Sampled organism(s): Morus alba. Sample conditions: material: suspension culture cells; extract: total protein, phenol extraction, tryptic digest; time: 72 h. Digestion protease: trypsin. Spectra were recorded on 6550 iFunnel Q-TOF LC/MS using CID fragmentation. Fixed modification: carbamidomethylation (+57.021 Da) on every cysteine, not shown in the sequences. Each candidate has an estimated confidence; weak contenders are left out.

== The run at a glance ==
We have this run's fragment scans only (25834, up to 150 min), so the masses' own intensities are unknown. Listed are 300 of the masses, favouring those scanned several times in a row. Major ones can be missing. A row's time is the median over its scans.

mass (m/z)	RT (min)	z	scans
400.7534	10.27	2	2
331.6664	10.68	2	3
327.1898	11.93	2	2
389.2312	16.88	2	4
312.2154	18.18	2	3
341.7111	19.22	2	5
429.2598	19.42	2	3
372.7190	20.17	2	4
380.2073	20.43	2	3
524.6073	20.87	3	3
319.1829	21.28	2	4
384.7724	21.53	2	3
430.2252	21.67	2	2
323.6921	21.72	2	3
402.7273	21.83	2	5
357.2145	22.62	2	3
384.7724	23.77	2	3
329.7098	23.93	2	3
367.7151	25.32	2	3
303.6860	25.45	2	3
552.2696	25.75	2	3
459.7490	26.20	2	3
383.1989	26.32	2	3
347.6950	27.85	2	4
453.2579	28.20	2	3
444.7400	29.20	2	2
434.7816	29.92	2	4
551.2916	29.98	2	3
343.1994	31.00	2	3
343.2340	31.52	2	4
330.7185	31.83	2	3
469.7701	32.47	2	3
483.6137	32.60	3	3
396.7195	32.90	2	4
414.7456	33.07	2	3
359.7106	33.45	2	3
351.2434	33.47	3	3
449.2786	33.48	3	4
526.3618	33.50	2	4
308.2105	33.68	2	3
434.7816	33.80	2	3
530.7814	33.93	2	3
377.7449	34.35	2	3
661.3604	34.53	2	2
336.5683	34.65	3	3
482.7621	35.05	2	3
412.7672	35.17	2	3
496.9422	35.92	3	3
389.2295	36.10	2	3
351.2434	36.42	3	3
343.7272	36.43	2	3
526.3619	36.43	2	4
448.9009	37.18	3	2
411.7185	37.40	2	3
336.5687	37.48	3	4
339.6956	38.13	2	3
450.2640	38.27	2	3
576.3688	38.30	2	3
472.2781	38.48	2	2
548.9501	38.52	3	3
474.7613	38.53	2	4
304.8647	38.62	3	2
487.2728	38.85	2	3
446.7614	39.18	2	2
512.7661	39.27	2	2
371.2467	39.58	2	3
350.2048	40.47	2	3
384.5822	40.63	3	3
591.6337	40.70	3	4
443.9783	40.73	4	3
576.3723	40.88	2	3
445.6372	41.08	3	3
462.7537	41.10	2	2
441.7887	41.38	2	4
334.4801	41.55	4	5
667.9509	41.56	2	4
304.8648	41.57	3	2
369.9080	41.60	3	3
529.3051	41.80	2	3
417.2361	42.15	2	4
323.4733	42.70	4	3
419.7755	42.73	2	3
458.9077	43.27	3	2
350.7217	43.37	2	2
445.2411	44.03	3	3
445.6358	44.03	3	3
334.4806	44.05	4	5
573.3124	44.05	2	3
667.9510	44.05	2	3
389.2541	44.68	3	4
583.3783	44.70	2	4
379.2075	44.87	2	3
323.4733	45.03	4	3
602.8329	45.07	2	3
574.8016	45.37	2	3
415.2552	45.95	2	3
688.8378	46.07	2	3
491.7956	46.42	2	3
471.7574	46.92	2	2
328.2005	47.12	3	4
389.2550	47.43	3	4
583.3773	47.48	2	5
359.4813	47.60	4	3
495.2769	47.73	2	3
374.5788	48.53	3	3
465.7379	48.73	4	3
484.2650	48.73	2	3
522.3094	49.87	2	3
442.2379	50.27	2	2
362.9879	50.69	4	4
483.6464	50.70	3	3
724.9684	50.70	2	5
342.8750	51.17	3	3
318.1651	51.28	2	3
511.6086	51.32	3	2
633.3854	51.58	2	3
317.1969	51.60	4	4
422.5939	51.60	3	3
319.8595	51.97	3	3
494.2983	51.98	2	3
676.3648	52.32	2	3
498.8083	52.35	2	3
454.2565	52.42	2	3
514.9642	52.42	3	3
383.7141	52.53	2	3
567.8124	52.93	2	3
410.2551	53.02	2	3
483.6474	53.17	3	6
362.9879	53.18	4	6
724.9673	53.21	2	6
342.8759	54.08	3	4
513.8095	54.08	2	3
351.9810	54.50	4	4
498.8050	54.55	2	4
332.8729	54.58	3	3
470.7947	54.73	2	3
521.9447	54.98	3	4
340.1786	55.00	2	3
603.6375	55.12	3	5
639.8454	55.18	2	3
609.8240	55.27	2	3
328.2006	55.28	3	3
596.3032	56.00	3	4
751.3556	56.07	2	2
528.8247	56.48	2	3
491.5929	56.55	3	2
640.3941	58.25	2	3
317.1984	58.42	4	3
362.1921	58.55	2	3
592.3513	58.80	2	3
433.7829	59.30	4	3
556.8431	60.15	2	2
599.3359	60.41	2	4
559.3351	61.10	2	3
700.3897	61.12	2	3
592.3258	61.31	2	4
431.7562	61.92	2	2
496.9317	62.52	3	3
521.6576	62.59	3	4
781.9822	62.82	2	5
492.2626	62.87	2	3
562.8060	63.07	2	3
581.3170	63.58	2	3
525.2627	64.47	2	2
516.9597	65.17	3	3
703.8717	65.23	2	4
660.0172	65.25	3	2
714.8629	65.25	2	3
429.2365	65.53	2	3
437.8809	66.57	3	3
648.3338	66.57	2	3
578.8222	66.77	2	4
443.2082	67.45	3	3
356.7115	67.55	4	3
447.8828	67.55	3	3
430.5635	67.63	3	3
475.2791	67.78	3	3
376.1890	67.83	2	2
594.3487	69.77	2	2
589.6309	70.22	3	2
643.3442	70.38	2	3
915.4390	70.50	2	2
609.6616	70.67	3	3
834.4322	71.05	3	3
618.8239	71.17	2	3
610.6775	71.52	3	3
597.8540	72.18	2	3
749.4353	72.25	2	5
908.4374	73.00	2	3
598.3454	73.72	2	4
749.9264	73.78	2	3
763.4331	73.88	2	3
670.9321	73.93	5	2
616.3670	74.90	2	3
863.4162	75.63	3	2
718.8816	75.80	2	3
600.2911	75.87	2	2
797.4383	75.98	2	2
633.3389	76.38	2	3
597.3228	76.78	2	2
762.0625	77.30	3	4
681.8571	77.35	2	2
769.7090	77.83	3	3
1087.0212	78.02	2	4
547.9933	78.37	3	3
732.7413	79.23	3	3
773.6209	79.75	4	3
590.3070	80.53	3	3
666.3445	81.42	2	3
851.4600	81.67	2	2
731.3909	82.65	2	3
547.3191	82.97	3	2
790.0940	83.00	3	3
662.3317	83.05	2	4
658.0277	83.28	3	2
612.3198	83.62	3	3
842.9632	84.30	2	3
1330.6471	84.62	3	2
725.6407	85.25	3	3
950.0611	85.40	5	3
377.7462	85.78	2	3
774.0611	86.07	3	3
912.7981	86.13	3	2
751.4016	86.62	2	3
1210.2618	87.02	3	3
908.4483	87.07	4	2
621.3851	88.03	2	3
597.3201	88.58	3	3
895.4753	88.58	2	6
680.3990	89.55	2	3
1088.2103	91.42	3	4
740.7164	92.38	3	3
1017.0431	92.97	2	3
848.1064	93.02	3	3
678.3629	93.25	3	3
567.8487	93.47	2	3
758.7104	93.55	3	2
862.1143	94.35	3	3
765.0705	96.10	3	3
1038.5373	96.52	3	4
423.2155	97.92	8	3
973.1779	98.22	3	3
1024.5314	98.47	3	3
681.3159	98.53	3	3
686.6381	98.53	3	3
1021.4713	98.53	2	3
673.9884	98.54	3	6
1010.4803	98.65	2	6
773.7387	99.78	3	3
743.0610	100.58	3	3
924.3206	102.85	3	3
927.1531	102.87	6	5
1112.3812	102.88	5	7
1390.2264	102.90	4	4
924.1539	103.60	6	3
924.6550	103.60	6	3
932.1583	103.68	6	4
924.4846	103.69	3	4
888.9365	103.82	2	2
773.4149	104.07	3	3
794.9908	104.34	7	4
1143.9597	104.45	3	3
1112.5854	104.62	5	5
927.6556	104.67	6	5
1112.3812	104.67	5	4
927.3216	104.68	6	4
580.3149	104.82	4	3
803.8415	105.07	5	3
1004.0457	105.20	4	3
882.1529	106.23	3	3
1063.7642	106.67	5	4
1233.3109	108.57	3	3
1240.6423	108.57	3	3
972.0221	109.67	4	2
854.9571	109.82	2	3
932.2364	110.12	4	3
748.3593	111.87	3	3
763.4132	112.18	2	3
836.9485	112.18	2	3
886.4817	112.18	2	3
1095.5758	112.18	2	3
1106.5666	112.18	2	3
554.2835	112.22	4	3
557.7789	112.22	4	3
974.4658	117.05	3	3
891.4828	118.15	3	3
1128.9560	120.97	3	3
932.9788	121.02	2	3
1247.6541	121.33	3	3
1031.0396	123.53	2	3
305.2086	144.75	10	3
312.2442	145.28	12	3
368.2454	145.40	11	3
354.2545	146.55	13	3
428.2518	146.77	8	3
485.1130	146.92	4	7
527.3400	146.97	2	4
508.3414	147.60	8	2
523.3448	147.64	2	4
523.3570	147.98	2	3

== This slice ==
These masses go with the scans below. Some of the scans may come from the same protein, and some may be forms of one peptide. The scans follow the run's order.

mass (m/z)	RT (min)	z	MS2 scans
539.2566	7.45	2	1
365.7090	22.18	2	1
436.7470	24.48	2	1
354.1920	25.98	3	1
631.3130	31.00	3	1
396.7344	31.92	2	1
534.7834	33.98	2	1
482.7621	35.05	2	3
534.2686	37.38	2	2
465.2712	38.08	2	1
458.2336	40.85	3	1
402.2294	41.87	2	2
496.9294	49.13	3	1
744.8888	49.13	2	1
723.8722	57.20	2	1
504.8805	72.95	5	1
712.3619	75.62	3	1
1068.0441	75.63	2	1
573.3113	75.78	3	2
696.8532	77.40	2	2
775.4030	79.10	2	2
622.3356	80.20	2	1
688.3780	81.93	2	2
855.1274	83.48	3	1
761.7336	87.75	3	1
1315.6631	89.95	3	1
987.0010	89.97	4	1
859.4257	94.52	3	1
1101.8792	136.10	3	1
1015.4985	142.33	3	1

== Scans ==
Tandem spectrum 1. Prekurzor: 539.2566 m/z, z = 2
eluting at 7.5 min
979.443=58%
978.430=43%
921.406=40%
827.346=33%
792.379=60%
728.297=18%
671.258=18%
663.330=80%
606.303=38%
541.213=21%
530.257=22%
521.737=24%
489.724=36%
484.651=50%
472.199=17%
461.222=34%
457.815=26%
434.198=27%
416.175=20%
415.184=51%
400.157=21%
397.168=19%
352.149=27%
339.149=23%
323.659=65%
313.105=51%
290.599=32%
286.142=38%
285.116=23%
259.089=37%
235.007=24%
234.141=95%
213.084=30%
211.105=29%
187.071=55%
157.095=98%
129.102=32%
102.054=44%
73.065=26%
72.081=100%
Ion assignments: 234.141 y2 +SK; 606.303 y6; 663.330 y7 +G; 792.379 y8 +E; 921.406 y9 +E; 978.430 y10 +G; 489.724 y10²⁺; 157.095 b2 +VG; 286.142 b3 +E; 415.184 b4 +E; 472.199 b5 +G; 323.659 y7-NH3²⁺; 397.168 b4-H2O; 129.102 a2; 530.257 p-H2O²⁺; 187.071 internal GE; 259.089 internal EE; 72.081 V immonium; 102.054 E immonium
Ranked matches:
1. VGEEGGSVESK: secure, 99%

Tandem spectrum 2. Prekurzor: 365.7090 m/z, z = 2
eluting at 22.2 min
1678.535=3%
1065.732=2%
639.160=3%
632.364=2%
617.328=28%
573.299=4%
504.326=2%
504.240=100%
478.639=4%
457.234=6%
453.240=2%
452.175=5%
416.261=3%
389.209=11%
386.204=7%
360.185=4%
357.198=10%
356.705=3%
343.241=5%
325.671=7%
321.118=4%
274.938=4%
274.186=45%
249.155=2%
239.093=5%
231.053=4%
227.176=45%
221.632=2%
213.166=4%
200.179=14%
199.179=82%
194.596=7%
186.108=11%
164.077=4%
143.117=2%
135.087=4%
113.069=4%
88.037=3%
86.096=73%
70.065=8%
Ion assignments: 389.209 y4; 504.240 y5 +D; 617.328 y6 +L; 227.176 b2 +LL; 453.240 b4-NH3; 199.179 a2; 356.705 p-H2O²⁺; 357.198 p-NH3²⁺; 86.096 L/I immonium
Ranked matches:
1. LLDQGGK: favoured, 75%

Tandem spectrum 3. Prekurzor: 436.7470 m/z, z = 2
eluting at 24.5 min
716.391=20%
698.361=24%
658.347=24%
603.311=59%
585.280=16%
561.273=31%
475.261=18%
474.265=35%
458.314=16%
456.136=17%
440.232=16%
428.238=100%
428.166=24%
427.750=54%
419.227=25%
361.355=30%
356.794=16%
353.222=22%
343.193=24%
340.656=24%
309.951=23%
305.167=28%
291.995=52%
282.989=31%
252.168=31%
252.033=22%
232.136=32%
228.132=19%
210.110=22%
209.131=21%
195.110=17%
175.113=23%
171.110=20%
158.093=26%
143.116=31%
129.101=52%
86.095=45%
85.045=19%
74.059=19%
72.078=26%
Ion assignments: 474.265 y4; 603.311 y5 +E; 716.391 y6 +L; 698.361 b6; 158.093 y1-NH3; 252.168 b2-H2O; 129.101 a1; 428.238 p-NH3²⁺; 72.078 V immonium; 86.095 L/I immonium
Ranked matches:
1. (fo)-KLEEAVR: favoured, 65%
2. K(fo)LEEAVR: outside chance, 15%

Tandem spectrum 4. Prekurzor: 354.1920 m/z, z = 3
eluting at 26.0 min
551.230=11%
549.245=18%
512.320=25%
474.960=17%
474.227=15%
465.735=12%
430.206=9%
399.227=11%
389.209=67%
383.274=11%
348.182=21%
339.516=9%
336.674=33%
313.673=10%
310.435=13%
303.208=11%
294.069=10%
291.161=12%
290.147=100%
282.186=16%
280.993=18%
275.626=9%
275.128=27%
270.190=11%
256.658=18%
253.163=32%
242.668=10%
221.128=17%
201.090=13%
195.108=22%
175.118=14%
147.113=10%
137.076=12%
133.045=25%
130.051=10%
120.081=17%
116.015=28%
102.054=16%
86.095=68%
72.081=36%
Ion assignments: 175.118 y1 +R; 290.147 y2 +D; 389.209 y3 +V; 195.108 y3²⁺; 549.245 y4 +C; 275.128 y4²⁺; 270.190 b2 +IR; 383.274 b3 +I; 512.320 b4 +E; 256.658 b4²⁺; 336.674 b5²⁺ +C; 465.735 y7-NH3²⁺; 253.163 b2-NH3; 348.182 p-H2O³⁺; 72.081 V immonium; 86.095 L/I immonium; 102.054 E immonium
Ranked matches:
1. IRIECVDR: secure, 99%

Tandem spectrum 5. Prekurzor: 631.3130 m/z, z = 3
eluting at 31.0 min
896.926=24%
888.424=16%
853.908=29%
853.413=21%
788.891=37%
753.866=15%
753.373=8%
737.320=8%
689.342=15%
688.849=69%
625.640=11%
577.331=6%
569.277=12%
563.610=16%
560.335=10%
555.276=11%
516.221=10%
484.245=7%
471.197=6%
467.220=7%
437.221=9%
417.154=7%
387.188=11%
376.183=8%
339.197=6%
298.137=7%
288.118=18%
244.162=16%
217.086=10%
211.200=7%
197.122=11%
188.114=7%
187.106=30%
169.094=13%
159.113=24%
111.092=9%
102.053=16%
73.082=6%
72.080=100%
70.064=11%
Ion assignments: 244.162 y2 +PK; 555.276 y9²⁺; 688.849 y12²⁺ +PVA; 753.373 y13²⁺ +Q(deam); 788.891 y14²⁺ +A; 853.413 y15²⁺ +E; 569.277 y15³⁺; 896.926 y16²⁺ +S; 187.106 b2 +VS; 387.188 b4 +EA; 516.221 b5 +Q(deam); 484.245 y4-H2O; 888.424 y16-NH3²⁺; 298.137 b3-H2O; 159.113 a2; 625.640 p-NH3³⁺; 288.118 internal SEA; 70.064 P immonium; 72.080 V immonium; 102.053 E immonium; 853.908 y15²⁺ M+1
Ranked matches:
1. VSEAQ(deam)PVAAYHHVEEPK: probable, 90%

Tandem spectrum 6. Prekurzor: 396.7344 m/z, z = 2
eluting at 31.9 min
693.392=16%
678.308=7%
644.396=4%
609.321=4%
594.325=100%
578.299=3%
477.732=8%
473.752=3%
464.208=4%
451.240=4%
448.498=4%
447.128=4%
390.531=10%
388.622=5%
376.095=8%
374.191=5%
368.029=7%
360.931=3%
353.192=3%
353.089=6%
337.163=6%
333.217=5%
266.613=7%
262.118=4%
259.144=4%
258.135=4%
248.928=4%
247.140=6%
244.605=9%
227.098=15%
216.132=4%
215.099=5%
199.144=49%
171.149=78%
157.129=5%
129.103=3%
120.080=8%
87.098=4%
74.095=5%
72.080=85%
Ion assignments: 333.217 y3 +VSK; 594.325 y5 +FN; 693.392 y6 +V; 199.144 b2 +VV; 129.103 y1-H2O; 216.132 y2-H2O; 171.149 a2; 262.118 internal FN; 72.080 V immonium; 120.080 F immonium
Ranked matches:
1. VVFNVSK: favoured, 75%

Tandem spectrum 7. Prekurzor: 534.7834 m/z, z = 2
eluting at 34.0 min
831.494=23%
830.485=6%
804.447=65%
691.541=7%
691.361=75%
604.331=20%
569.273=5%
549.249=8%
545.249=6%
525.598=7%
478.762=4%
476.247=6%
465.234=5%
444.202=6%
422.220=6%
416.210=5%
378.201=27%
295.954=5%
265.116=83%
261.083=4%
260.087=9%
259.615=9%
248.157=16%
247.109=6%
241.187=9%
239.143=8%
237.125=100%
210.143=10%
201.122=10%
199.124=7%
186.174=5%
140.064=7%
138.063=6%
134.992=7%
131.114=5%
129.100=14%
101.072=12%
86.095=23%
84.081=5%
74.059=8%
Ion assignments: 248.157 y2 +TK; 604.331 y6; 691.361 y7 +S; 804.447 y8 +I; 265.116 b2 +TY; 378.201 b3 +I; 465.234 b4 +S; 129.100 y1-H2O; 247.109 b2-H2O; 74.059 a1; 237.125 a2; 201.122 internal IS; 260.087 internal SGD; 84.081 K-NH3 immonium; 86.095 L/I immonium
Ranked matches:
1. TYISGDALTK: probable, 90%

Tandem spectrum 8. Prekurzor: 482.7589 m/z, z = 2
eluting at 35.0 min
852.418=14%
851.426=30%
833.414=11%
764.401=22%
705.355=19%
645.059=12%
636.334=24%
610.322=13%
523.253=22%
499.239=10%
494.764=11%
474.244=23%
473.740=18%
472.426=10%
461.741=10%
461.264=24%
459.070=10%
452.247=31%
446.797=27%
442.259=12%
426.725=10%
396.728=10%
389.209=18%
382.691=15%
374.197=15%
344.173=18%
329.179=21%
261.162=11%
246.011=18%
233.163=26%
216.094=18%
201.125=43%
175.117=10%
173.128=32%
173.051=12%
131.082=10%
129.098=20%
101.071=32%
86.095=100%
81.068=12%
Ion assignments: 523.253 y5; 636.334 y6 +L; 764.401 y7 +Q; 851.426 y8 +S; 201.125 b2 +IS; 329.179 b3 +Q; 442.259 b4 +L; 833.414 y8-H2O; 173.128 a2; 474.244 p-NH3²⁺; 86.095 L/I immonium; 101.071 Q immonium
Ranked matches:
1. ISQLGDGFK: secure, 99%

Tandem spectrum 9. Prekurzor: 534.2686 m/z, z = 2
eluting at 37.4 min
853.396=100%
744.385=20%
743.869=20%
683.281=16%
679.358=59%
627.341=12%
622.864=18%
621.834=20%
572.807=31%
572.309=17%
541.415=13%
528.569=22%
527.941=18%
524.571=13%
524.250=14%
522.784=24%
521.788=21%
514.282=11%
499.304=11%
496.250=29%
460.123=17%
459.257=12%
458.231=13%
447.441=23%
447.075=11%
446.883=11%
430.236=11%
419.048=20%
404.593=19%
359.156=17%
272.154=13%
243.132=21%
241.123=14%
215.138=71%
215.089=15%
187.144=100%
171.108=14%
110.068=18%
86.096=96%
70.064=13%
Ion assignments: 683.281 y5; 853.396 y7 +GL; 215.138 b2 +TL; 514.282 b5 +GLE; 187.144 a2; 86.096 L/I immonium
Ranked matches:
1. TLGLEYDEK: probable, 90%

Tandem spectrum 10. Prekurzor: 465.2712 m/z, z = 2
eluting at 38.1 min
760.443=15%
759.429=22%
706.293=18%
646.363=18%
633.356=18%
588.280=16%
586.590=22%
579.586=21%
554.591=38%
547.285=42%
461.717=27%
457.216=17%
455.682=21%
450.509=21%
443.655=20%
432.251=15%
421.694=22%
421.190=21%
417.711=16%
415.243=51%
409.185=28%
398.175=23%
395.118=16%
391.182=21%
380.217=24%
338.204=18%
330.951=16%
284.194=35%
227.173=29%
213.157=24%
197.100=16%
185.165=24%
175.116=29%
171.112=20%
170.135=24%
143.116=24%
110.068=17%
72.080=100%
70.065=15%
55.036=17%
Ion assignments: 175.116 y1 +R; 432.251 y4 +GIS; 547.285 y5 +D; 646.363 y6 +V; 759.429 y7 +L; 380.217 y7²⁺; 171.112 b2 +AV; 284.194 b3 +L; 143.116 a2; 72.080 V immonium
Ranked matches:
1. AVLVDGISR: probable, 90%

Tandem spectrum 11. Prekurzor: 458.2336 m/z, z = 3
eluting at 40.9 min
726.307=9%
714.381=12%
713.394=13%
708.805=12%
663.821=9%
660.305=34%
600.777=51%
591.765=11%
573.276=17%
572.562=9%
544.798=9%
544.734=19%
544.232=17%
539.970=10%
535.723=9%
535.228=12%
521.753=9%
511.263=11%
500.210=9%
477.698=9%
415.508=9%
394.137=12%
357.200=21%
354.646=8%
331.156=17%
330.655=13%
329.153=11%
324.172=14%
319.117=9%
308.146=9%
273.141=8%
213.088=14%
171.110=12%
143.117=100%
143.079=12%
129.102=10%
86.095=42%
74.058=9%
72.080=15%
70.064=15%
Ion assignments: 713.394 y6; 357.200 y6²⁺; 329.153 b3 +DRG; 573.276 b5 +PF; 660.305 b6 +S; 330.655 b6²⁺; 70.064 P immonium; 72.080 V immonium
Ranked matches:
1. DRGPFSPDQVVR: favoured, 80%

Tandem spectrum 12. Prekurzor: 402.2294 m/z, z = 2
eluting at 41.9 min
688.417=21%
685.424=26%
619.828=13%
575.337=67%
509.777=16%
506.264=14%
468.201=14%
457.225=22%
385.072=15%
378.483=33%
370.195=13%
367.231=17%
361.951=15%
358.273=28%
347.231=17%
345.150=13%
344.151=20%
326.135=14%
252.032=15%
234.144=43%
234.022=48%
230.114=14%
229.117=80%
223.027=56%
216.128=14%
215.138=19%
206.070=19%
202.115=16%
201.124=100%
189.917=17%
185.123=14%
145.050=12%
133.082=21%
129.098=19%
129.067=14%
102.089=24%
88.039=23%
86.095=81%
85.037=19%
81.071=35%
Ion assignments: 234.144 y2 +SK; 347.231 y3 +I; 575.337 y5 +DL; 688.417 y6 +L; 229.117 b2 +DL; 344.151 b3 +D; 457.225 b4 +L; 326.135 b3-H2O; 88.039 a1; 201.124 a2; 86.095 L/I immonium
Ranked matches:
1. DLDLISK: probable, 95%

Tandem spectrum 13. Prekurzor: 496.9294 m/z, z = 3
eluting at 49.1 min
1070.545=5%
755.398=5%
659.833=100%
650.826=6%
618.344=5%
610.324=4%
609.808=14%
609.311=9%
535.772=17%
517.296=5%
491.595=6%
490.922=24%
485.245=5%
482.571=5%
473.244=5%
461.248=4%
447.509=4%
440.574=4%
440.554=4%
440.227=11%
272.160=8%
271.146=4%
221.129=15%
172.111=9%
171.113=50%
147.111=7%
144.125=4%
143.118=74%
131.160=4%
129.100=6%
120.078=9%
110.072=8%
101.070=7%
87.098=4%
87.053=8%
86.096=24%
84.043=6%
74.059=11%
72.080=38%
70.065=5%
Ion assignments: 147.111 y1 +K; 74.059 y1²⁺; 517.296 y5; 618.344 y6 +T; 755.398 y7 +H; 1070.545 y10 +SDL; 535.772 y10²⁺; 609.311 y11²⁺ +F; 659.833 y12²⁺ +T; 440.227 y12³⁺; 473.244 y13³⁺ +V; 171.113 b2 +AV; 272.160 b3 +T; 650.826 y12-H2O²⁺; 143.118 a2; 490.922 p-H2O³⁺; 72.080 V immonium; 84.043 E-H2O immonium; 86.096 L/I immonium; 110.072 H immonium; 87.098 L/I immonium M+1
Ranked matches:
1. AVTFSDLHTEAGLK: secure, 99%

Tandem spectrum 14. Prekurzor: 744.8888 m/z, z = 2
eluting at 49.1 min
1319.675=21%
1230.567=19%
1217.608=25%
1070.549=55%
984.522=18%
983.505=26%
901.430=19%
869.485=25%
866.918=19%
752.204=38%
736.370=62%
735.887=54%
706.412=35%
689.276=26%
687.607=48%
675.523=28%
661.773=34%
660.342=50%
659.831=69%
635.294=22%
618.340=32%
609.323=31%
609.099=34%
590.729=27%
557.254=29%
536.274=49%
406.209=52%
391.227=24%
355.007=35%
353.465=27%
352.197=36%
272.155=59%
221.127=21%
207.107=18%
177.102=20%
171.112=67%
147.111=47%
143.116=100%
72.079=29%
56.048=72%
The same neutral mass as scan 13, in a different charge state and at about the same time. Shared peaks include scan 13's b2, b3, y1, y6, y10 and y12²⁺.
Ion assignments: 147.111 y1 +K; 618.340 y6; 983.505 y9 +DLH; 1070.549 y10 +S; 1217.608 y11 +F; 659.831 y12²⁺ +T; 171.112 b2 +AV; 272.155 b3 +T; 143.116 a2; 735.887 p-H2O²⁺; 736.370 p-NH3²⁺; 352.197 internal LHT; 72.079 V immonium
Ranked matches:
1. AVTFSDLHTEAGLK: probable, 90%

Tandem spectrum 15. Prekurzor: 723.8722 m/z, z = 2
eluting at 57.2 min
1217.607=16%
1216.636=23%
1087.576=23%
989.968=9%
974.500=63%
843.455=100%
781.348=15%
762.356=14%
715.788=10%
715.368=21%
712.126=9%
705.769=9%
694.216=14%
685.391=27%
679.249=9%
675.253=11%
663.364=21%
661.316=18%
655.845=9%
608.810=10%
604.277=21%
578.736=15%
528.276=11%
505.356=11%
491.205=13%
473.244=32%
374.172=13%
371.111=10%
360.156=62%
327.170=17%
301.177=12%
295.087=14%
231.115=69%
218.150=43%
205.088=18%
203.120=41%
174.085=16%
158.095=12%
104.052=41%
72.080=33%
Ion assignments: 218.150 y2 +AK; 685.391 y6; 843.455 y8 +GT; 974.500 y9 +M; 1087.576 y10 +L; 1216.636 y11 +E; 608.810 y11²⁺; 231.115 b2 +MV; 360.156 b3 +E; 473.244 b4 +L; 604.277 b5 +M; 661.316 b6 +G; 762.356 b7 +T; 203.120 a2; 715.368 p-NH3²⁺; 374.172 internal ELM; 72.080 V immonium; 104.052 M immonium
Ranked matches:
1. MVELMGTPEQIAK: secure, 99%

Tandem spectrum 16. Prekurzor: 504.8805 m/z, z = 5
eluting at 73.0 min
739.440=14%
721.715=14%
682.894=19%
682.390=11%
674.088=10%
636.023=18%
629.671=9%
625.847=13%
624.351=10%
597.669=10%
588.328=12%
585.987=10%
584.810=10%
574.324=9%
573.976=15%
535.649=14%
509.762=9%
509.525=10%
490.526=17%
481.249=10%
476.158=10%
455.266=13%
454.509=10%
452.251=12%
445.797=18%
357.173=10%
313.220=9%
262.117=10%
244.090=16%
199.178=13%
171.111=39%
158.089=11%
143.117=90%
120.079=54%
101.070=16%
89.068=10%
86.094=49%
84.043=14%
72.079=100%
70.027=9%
Ion assignments: 625.847 y11²⁺; 682.390 y12²⁺ +L; 455.266 y12³⁺; 535.649 y14³⁺ +QL; 597.669 y16³⁺ +AD; 171.111 b2 +AV; 452.251 b5-NH3; 143.117 a2; 262.117 internal FN; 357.173 internal DQL; 72.079 V immonium; 84.043 Q-NH3 immonium; 86.094 L/I immonium; 101.070 Q immonium; 120.079 F immonium
Ranked matches:
1. AVVAQFNADQLLTDRPHVSALVR: uncertain, 60%

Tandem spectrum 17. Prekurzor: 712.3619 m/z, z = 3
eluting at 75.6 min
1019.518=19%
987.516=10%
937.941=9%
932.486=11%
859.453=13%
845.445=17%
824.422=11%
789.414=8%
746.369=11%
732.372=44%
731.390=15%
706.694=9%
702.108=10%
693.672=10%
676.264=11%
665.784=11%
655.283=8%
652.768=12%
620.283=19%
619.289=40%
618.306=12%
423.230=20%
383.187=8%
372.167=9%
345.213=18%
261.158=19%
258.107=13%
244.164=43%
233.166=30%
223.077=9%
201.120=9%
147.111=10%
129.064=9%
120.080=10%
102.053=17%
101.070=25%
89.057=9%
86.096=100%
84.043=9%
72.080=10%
Ion assignments: 147.111 y1 +K; 244.164 y2 +P; 345.213 y3 +T; 619.289 y5 +NC; 732.372 y6 +L; 845.445 y7 +L; 423.230 y7²⁺; 932.486 y8 +S; 1019.518 y9 +S; 261.158 b2 +IF; 618.306 b5 +VEE; 731.390 b6 +L; 859.453 b8 +GA; 987.516 b9 +Q; 233.166 a2; 706.694 p-NH3³⁺; 258.107 internal QE; 72.080 V immonium; 84.043 E-H2O immonium; 86.096 L/I immonium; 101.070 Q immonium; 120.080 F immonium
Ranked matches:
1. IFVEELGAQESSLLNCTPK: secure, 99%

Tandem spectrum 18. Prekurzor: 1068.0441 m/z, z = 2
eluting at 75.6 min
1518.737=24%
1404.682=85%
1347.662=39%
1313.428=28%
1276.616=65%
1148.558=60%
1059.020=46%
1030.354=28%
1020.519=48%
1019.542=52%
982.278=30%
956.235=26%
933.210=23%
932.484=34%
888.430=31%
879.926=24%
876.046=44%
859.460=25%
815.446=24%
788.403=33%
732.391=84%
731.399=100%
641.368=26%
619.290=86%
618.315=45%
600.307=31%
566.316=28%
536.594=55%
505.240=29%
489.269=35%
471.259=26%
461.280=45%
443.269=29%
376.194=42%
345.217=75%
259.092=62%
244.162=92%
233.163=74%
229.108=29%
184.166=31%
The same neutral mass as scan 17, in a different charge state and at about the same time. The peaks in common include that scan's b5, b6, b8, y2, y3, y5 and y8.
Ion assignments: 244.162 y2 +PK; 345.217 y3 +T; 505.240 y4 +C; 619.290 y5 +N; 932.484 y8 +SLL; 1148.558 y10 +ES; 1276.616 y11 +Q; 1347.662 y12 +A; 1404.682 y13 +G; 888.430 y16²⁺ +EEL; 489.269 b4; 618.315 b5 +E; 731.399 b6 +L; 788.403 b7 +G; 859.460 b8 +A; 879.926 y16-NH3²⁺; 471.259 b4-H2O; 600.307 b5-H2O; 233.163 a2; 461.280 a4; 1059.020 p-H2O²⁺; 259.092 internal EE
Ranked matches:
1. IFVEELGAQESSLLNCTPK: secure, 99%

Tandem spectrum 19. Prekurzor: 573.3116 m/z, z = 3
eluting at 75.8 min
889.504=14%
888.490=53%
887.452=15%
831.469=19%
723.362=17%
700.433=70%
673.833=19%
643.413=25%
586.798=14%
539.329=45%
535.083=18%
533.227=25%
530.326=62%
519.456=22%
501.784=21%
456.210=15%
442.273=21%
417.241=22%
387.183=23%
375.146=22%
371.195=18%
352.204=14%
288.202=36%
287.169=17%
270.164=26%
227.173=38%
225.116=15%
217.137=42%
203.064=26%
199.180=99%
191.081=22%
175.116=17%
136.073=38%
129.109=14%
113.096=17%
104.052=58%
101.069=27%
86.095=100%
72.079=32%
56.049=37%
Ion assignments: 175.116 y1 +R; 288.202 y2 +L; 417.241 y3 +E; 530.326 y4 +I; 643.413 y5 +L; 700.433 y6 +G; 831.469 y7 +M; 888.490 y8 +G; 227.173 b2 +LI; 887.452 b10; 199.180 a2; 203.064 internal SD; 375.146 internal SDAT; 387.183 internal ISDA; 86.095 L/I immonium; 104.052 M immonium
Ranked matches:
1. LISDATASAGMGLIELR: secure, 99%

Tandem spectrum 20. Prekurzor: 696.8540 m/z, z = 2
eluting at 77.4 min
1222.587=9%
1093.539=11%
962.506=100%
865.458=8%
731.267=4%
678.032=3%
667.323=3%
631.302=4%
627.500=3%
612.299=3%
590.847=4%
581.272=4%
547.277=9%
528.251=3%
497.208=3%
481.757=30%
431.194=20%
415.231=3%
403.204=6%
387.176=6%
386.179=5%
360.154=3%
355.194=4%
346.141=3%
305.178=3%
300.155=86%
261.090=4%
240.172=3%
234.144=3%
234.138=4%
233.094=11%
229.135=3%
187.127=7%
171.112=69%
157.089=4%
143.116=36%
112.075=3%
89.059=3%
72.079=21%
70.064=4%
Ion assignments: 234.144 y2 +SK; 305.178 y3 +A; 865.458 y8; 962.506 y9 +P; 481.757 y9²⁺; 1093.539 y10 +M; 547.277 y10²⁺; 1222.587 y11 +E; 171.112 b2 +AV; 300.155 b3 +E; 431.194 b4 +M; 528.251 b5 +P; 143.116 a2; 233.094 internal EM-CO; 261.090 internal EM; 415.231 internal PGLF; 70.064 P immonium; 72.079 V immonium
Ranked matches:
1. AVEMPGLFWGASK: secure, 99%

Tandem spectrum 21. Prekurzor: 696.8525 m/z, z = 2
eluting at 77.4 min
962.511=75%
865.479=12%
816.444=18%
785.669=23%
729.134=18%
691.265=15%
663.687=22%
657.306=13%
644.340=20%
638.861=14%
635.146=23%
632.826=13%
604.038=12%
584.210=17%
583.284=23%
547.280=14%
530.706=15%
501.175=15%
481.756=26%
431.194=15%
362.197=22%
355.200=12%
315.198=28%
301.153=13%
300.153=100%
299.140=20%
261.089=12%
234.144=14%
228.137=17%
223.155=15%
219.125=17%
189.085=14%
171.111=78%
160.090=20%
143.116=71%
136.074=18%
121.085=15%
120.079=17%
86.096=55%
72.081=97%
The same precursor as scan 20 and at about the same time. Shared peaks include scan 20's b2, b3, b4, y2, y9, y9²⁺ and y10²⁺.
Ion assignments: 234.144 y2 +SK; 362.197 y4 +GA; 962.511 y9; 481.756 y9²⁺; 547.280 y10²⁺ +M; 171.111 b2 +AV; 300.153 b3 +E; 431.194 b4 +M; 143.116 a2; 261.089 internal EM; 72.081 V immonium; 86.096 L/I immonium; 120.079 F immonium
Ranked matches:
1. AVEMPGLFWGASK: probable, 90%

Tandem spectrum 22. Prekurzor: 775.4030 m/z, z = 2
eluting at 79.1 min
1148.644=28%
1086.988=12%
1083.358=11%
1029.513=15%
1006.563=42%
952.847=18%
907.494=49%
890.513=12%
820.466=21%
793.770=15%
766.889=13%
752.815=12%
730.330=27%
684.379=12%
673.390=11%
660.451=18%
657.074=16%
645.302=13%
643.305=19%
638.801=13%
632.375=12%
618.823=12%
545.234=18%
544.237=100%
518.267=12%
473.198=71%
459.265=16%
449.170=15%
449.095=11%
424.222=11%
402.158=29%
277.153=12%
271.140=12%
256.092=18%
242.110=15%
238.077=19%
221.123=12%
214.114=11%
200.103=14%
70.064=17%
Ion assignments: 459.265 y4; 673.390 y6 +LT; 820.466 y7 +F; 907.494 y8 +S; 1006.563 y9 +V; 1148.644 y11 +AA; 402.158 b4; 473.198 b5 +A; 544.237 b6 +A; 643.305 b7 +V; 730.330 b8 +S; 256.092 b3-H2O; 766.889 p-NH3²⁺; 200.103 internal QA; 271.140 internal QAA
Ranked matches:
1. (fo)-GSTQAAVSFLTNVAR: probable, 85%

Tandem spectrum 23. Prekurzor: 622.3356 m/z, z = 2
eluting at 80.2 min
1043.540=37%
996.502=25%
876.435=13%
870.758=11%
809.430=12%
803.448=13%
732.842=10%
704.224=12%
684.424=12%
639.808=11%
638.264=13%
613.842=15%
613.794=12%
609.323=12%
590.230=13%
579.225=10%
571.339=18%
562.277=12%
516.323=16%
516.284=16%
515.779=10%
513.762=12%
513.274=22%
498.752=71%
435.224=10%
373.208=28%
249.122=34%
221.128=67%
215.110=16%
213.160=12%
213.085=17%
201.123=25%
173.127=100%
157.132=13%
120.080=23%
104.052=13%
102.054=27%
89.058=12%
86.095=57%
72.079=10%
Ion assignments: 609.323 y5; 809.430 y7 +TV; 1043.540 y9 +SF; 201.123 b2 +SL; 435.224 b4 +SF; 513.274 y9-H2O²⁺; 513.762 y9-NH3²⁺; 173.127 a2; 72.079 V immonium; 86.095 L/I immonium; 120.080 F immonium
Ranked matches:
1. SLSFTVFLDSK: probable, 90%

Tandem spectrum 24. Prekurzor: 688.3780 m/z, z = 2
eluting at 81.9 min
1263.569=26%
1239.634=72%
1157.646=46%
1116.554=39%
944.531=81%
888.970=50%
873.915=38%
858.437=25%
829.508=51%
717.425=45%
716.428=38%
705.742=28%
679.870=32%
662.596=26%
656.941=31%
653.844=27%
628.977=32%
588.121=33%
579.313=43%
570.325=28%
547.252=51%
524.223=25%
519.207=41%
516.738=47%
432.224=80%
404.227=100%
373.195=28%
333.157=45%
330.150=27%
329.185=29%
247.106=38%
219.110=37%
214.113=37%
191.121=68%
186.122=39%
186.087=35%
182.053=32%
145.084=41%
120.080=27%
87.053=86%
Ion assignments: 716.428 y6; 829.508 y7 +I; 944.531 y8 +D; 1157.646 y10 +NV; 579.313 y10²⁺; 219.110 b2 +FA; 333.157 b3 +N; 432.224 b4 +V; 547.252 b5 +D; 1116.554 b10; 570.325 y10-H2O²⁺; 191.121 a2; 404.227 a4; 679.870 p-NH3²⁺; 120.080 F immonium
Ranked matches:
1. FANVDIVDEIIK: secure, 99%

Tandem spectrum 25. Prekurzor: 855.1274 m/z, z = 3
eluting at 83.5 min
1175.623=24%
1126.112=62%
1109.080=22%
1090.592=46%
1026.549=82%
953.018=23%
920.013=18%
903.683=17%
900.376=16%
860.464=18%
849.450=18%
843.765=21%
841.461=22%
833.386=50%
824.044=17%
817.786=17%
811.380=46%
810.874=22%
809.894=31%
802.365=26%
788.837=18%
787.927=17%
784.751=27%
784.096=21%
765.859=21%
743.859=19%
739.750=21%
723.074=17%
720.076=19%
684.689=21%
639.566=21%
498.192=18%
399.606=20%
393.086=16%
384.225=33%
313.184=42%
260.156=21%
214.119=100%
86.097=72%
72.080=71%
Ion assignments: 860.464 y15²⁺; 953.018 y17²⁺ +NA; 1026.549 y18²⁺ +F; 1090.592 y19²⁺ +Q; 1126.112 y20²⁺ +A; 1175.623 y21²⁺ +V; 784.096 y21³⁺; 214.119 b2 +(carb)-AV; 313.184 b3 +V; 384.225 b4 +A; 849.450 p-NH3³⁺; 72.080 V immonium; 86.097 L/I immonium
Ranked matches:
1. (carb)-AVVAQFNADQLLTDRPHVSALVR: outside chance, 30%

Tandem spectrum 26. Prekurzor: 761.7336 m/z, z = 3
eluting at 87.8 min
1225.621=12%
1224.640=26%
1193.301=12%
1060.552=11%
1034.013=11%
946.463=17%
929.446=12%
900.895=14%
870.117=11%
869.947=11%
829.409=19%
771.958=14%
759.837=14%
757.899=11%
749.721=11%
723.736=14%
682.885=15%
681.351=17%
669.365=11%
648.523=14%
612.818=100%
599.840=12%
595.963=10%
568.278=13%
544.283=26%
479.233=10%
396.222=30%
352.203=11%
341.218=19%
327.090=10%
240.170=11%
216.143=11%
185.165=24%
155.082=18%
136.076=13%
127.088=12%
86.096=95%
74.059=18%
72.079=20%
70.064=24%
Ion assignments: 544.283 y5; 829.409 y8 +GDL; 479.233 y9²⁺ +Q; 1224.640 y12 +PGL; 612.818 y12²⁺; 669.365 y13²⁺ +I; 341.218 b3 +IVQ; 946.463 b8; 929.446 b8-NH3; 185.165 a2; 155.082 internal PG; 396.222 internal PGLQ; 70.064 P immonium; 72.079 V immonium; 74.059 T immonium; 86.096 L/I immonium
Ranked matches:
1. IVQMMTEIIPGLQGDLPANSR: probable, 90%

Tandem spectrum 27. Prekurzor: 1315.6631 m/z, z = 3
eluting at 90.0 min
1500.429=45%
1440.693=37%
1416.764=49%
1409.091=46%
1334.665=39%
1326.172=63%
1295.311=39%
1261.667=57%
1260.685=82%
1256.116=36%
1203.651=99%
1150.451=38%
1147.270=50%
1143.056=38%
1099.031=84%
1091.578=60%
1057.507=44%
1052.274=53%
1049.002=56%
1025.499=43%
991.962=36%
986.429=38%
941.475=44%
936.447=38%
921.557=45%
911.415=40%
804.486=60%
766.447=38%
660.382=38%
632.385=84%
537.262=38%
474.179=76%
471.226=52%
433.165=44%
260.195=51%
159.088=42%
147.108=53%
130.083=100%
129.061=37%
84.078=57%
Ion assignments: 260.195 y2 +LK; 804.486 y8; 1203.651 y12; 1260.685 y13 +G; 1416.764 y15 +GV; 1091.578 b11; 1057.507 b20²⁺; 660.382 b7-H2O; 991.962 b19-H2O²⁺; 1049.002 b20-NH3²⁺; 1099.031 b21-H2O²⁺
Ranked matches:
1. ILVAGSHADNLGYQCGGWTITWQGVGGNDITAGTTILK: uncertain, 60%

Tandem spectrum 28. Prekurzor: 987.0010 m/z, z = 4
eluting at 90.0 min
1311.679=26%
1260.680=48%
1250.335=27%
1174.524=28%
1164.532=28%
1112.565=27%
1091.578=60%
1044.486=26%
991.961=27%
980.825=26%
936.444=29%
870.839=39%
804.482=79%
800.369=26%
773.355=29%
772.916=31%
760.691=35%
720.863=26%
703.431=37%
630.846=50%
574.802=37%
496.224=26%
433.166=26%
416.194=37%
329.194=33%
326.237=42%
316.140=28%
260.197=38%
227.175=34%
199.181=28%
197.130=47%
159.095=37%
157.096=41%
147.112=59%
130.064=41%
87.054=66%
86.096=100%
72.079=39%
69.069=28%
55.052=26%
Ion assignments: 147.112 y1 +K; 260.197 y2 +L; 703.431 y7; 804.482 y8 +T; 1260.680 y13; 630.846 y13²⁺; 772.916 y16²⁺ +QGV; 227.175 b2 +IL; 326.237 b3 +V; 1091.578 b11; 574.802 b12²⁺ +G; 1311.679 b13 +Y; 800.369 b15²⁺ +QC; 991.961 b19-H2O²⁺; 199.181 a2; 157.096 internal GV; 416.194 internal TWQ; 72.079 V immonium; 86.096 L/I immonium; 87.054 N immonium
Ranked matches:
1. ILVAGSHADNLGYQCGGWTITWQGVGGNDITAGTTILK: probable, 90%

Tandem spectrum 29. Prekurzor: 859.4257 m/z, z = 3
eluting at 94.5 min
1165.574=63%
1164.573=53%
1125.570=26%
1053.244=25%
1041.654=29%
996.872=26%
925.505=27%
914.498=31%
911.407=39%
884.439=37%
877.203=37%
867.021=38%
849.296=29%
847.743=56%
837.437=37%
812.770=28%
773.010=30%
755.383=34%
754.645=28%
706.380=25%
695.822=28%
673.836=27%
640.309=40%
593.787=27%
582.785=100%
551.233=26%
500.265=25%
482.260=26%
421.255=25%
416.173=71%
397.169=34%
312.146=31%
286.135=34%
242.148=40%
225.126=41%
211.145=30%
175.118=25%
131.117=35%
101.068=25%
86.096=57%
Ion assignments: 175.118 y1 +R; 421.255 y3 +VF; 706.380 y6 +GLD; 837.437 y7 +M; 1164.573 y10 +PTE; 582.785 y10²⁺; 640.309 y11²⁺ +D; 755.383 b7; 884.439 b8 +E; 1125.570 b10 +LQ; 225.126 b2-H2O; 397.169 b4-H2O; 416.173 internal QATD; 86.096 L/I immonium; 1165.574 y10 M+1
Ranked matches:
1. ELDGIQVELQATDPTEMGLDVFR: probable, 90%

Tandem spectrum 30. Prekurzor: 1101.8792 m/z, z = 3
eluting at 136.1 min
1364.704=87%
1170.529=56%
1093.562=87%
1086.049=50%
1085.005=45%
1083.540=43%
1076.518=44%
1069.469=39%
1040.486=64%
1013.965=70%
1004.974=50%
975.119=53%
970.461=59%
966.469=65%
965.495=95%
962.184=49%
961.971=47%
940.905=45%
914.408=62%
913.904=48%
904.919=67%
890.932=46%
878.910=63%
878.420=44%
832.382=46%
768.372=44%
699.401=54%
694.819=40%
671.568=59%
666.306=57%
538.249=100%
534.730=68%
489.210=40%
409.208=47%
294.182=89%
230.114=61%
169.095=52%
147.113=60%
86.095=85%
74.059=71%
Ion assignments: 147.113 y1 +K; 74.059 y1²⁺; 294.182 y2 +F; 409.208 y3 +D; 538.249 y4 +E; 666.306 y5 +Q; 965.495 y8 +SVL; 1093.562 y9 +Q; 1364.704 y12 +SAL; 489.210 b4; 913.904 b16²⁺; 970.461 b17²⁺ +I; 1013.965 b18²⁺ +S; 1076.518 y9-NH3; 904.919 b16-H2O²⁺; 1004.974 b18-H2O²⁺; 1040.486 b19-H2O²⁺; 230.114 internal QT; 86.095 L/I immonium; 914.408 b16²⁺ M+1
Ranked matches:
1. MKNDPAFTYEETVQTAISALQSVLQEDFK: probable, 90%

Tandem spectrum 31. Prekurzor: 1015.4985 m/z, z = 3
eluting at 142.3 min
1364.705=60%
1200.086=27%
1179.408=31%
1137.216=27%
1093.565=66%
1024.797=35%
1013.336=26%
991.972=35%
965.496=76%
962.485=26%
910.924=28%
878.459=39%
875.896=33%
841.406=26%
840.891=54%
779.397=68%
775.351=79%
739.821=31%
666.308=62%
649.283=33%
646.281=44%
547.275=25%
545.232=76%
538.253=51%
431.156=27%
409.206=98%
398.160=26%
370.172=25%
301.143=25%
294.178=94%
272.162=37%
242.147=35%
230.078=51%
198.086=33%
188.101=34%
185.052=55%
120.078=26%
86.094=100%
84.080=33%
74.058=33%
Relative to scan 30, this peptide measures about 259.14 Da lighter. Shared peaks include scan 30's y2, y3, y4, y5, y8, y9 and y12.
Ion assignments: 294.178 y2 +FK; 409.206 y3 +D; 538.253 y4 +E; 666.308 y5 +Q; 779.397 y6 +L; 878.459 y7 +V; 965.496 y8 +S; 1093.565 y9 +Q; 547.275 y9²⁺; 1364.705 y12 +SAL; 1200.086 y21²⁺; 230.078 b2 +ND; 398.160 b4 +PA; 545.232 b5 +F; 646.281 b6 +T; 649.283 y5-NH3; 370.172 a4; 242.147 internal LQ; 272.162 internal AIS; 84.080 K-NH3 immonium; 86.094 L/I immonium; 120.078 F immonium
Ranked matches:
1. NDPAFTYEETVQTAISALQSVLQEDFK: secure, 99%

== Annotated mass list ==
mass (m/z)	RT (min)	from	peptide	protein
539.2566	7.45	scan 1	VGEEGGSVESK	Dehydrin ERD10 (W9RF95)
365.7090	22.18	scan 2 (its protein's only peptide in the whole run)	LLDQGGK (uncertain)	Glutamate receptor (W9QLD9), if the peptide is right (rests on one peptide)
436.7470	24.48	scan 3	(fo)-KLEEAVR (uncertain)	Elongation factor 1-beta 1 (W9R533), if the peptide is right
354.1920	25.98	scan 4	IRIECVDR	Pollen-specific protein C13 (W9SH60)
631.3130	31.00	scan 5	VSEAQ(deam)PVAAYHHVEEPK	Dehydrin ERD10 (W9RF95)
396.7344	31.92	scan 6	VVFNVSK (uncertain)	phosphoglucomutase (alpha-D-glucose-1,6-bisphosphate-dependent) (W9RGV2), if the peptide is right
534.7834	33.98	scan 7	TYISGDALTK	Elongation factor 1-beta 1 (W9R533)
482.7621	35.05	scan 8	ISQLGDGFK	Protein usf (W9QIC5)
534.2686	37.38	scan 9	TLGLEYDEK	Prohibitin (W9S8G3)
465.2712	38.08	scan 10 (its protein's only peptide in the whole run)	AVLVDGISR	CYTH domain-containing protein (W9S2W6) (rests on one peptide)
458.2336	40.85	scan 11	DRGPFSPDQVVR (uncertain)	DUF3700 domain-containing protein (W9S8D5), if the peptide is right
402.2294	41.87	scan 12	DLDLISK	Glycine-rich protein (W9R1K2)
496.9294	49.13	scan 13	AVTFSDLHTEAGLK	Elongation factor 1-beta 1 (W9R533)
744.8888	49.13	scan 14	AVTFSDLHTEAGLK	Elongation factor 1-beta 1 (W9R533)
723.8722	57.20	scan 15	MVELMGTPEQIAK	Far upstream element-binding protein 2 (W9R3G4)
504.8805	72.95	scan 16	AVVAQFNADQLLTDRPHVSALVR (uncertain)	Prohibitin (W9S8G3), if the peptide is right
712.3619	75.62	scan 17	IFVEELGAQESSLLNCTPK	phosphoglucomutase (alpha-D-glucose-1,6-bisphosphate-dependent) (W9RGV2)
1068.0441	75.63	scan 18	IFVEELGAQESSLLNCTPK	phosphoglucomutase (alpha-D-glucose-1,6-bisphosphate-dependent) (W9RGV2)
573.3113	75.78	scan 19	LISDATASAGMGLIELR	Prohibitin (W9S8G3)
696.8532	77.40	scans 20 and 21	AVEMPGLFWGASK	Elongation factor 1-beta 1 (W9R533)
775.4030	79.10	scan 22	(fo)-GSTQAAVSFLTNVAR	Prohibitin (W9S8G3)
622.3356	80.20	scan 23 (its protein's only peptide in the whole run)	SLSFTVFLDSK	Alpha-L-fucosidase 2 (W9QW37) (rests on one peptide)
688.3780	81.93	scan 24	FANVDIVDEIIK	serine--tRNA ligase (W9RWJ2)
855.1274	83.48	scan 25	(carb)-AVVAQFNADQLLTDRPHVSALVR (only a guess)	Prohibitin (W9S8G3), if the peptide is right
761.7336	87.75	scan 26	IVQMMTEIIPGLQGDLPANSR	beta-glucosidase (W9RE06)
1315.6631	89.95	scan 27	ILVAGSHADNLGYQCGGWTITWQGVGGNDITAGTTILK (uncertain)	beta-glucosidase (W9RE06), if the peptide is right
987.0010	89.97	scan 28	ILVAGSHADNLGYQCGGWTITWQGVGGNDITAGTTILK	beta-glucosidase (W9RE06)
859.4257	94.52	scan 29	ELDGIQVELQATDPTEMGLDVFR	Actin-depolymerizing factor 2 (W9RCV0)
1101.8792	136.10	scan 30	MKNDPAFTYEETVQTAISALQSVLQEDFK	Proteasome subunit alpha type-6 (W9SHH6)
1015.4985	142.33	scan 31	NDPAFTYEETVQTAISALQSVLQEDFK	Proteasome subunit alpha type-6 (W9SHH6)

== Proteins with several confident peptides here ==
- Scans 1 and 5: 2 peptides of Dehydrin ERD10 (L484_011671, W9RF95, Morus notabilis). These scans cover residues 14-24 and 70-86 of its 252 residues.
- Scans 7, 13, 14, 20 and 21: 3 peptides of Elongation factor 1-beta 1 (L484_022530, W9R533, Morus notabilis). These scans cover residues 2-15, 25-34 and 158-170 of its 222 residues. Scan 3 may belong here too.
- Scans 9, 19 and 22: 3 peptides of Prohibitin (L484_017655, W9S8G3, Morus notabilis). These scans cover residues 2-16, 114-122 and 228-244 of its 279 residues. Scans 16 and 25 may belong here too.
- Scans 26 and 28: 2 peptides of beta-glucosidase (L484_009351, W9RE06, Morus notabilis). These scans cover residues 186-206 and 429-466 of its 620 residues. Scan 27 may belong here too.
- Scans 30 and 31: 2 peptides of Proteasome subunit alpha type-6 (L484_008166, W9SHH6, Morus notabilis). These scans cover residues 236-264 of its 299 residues.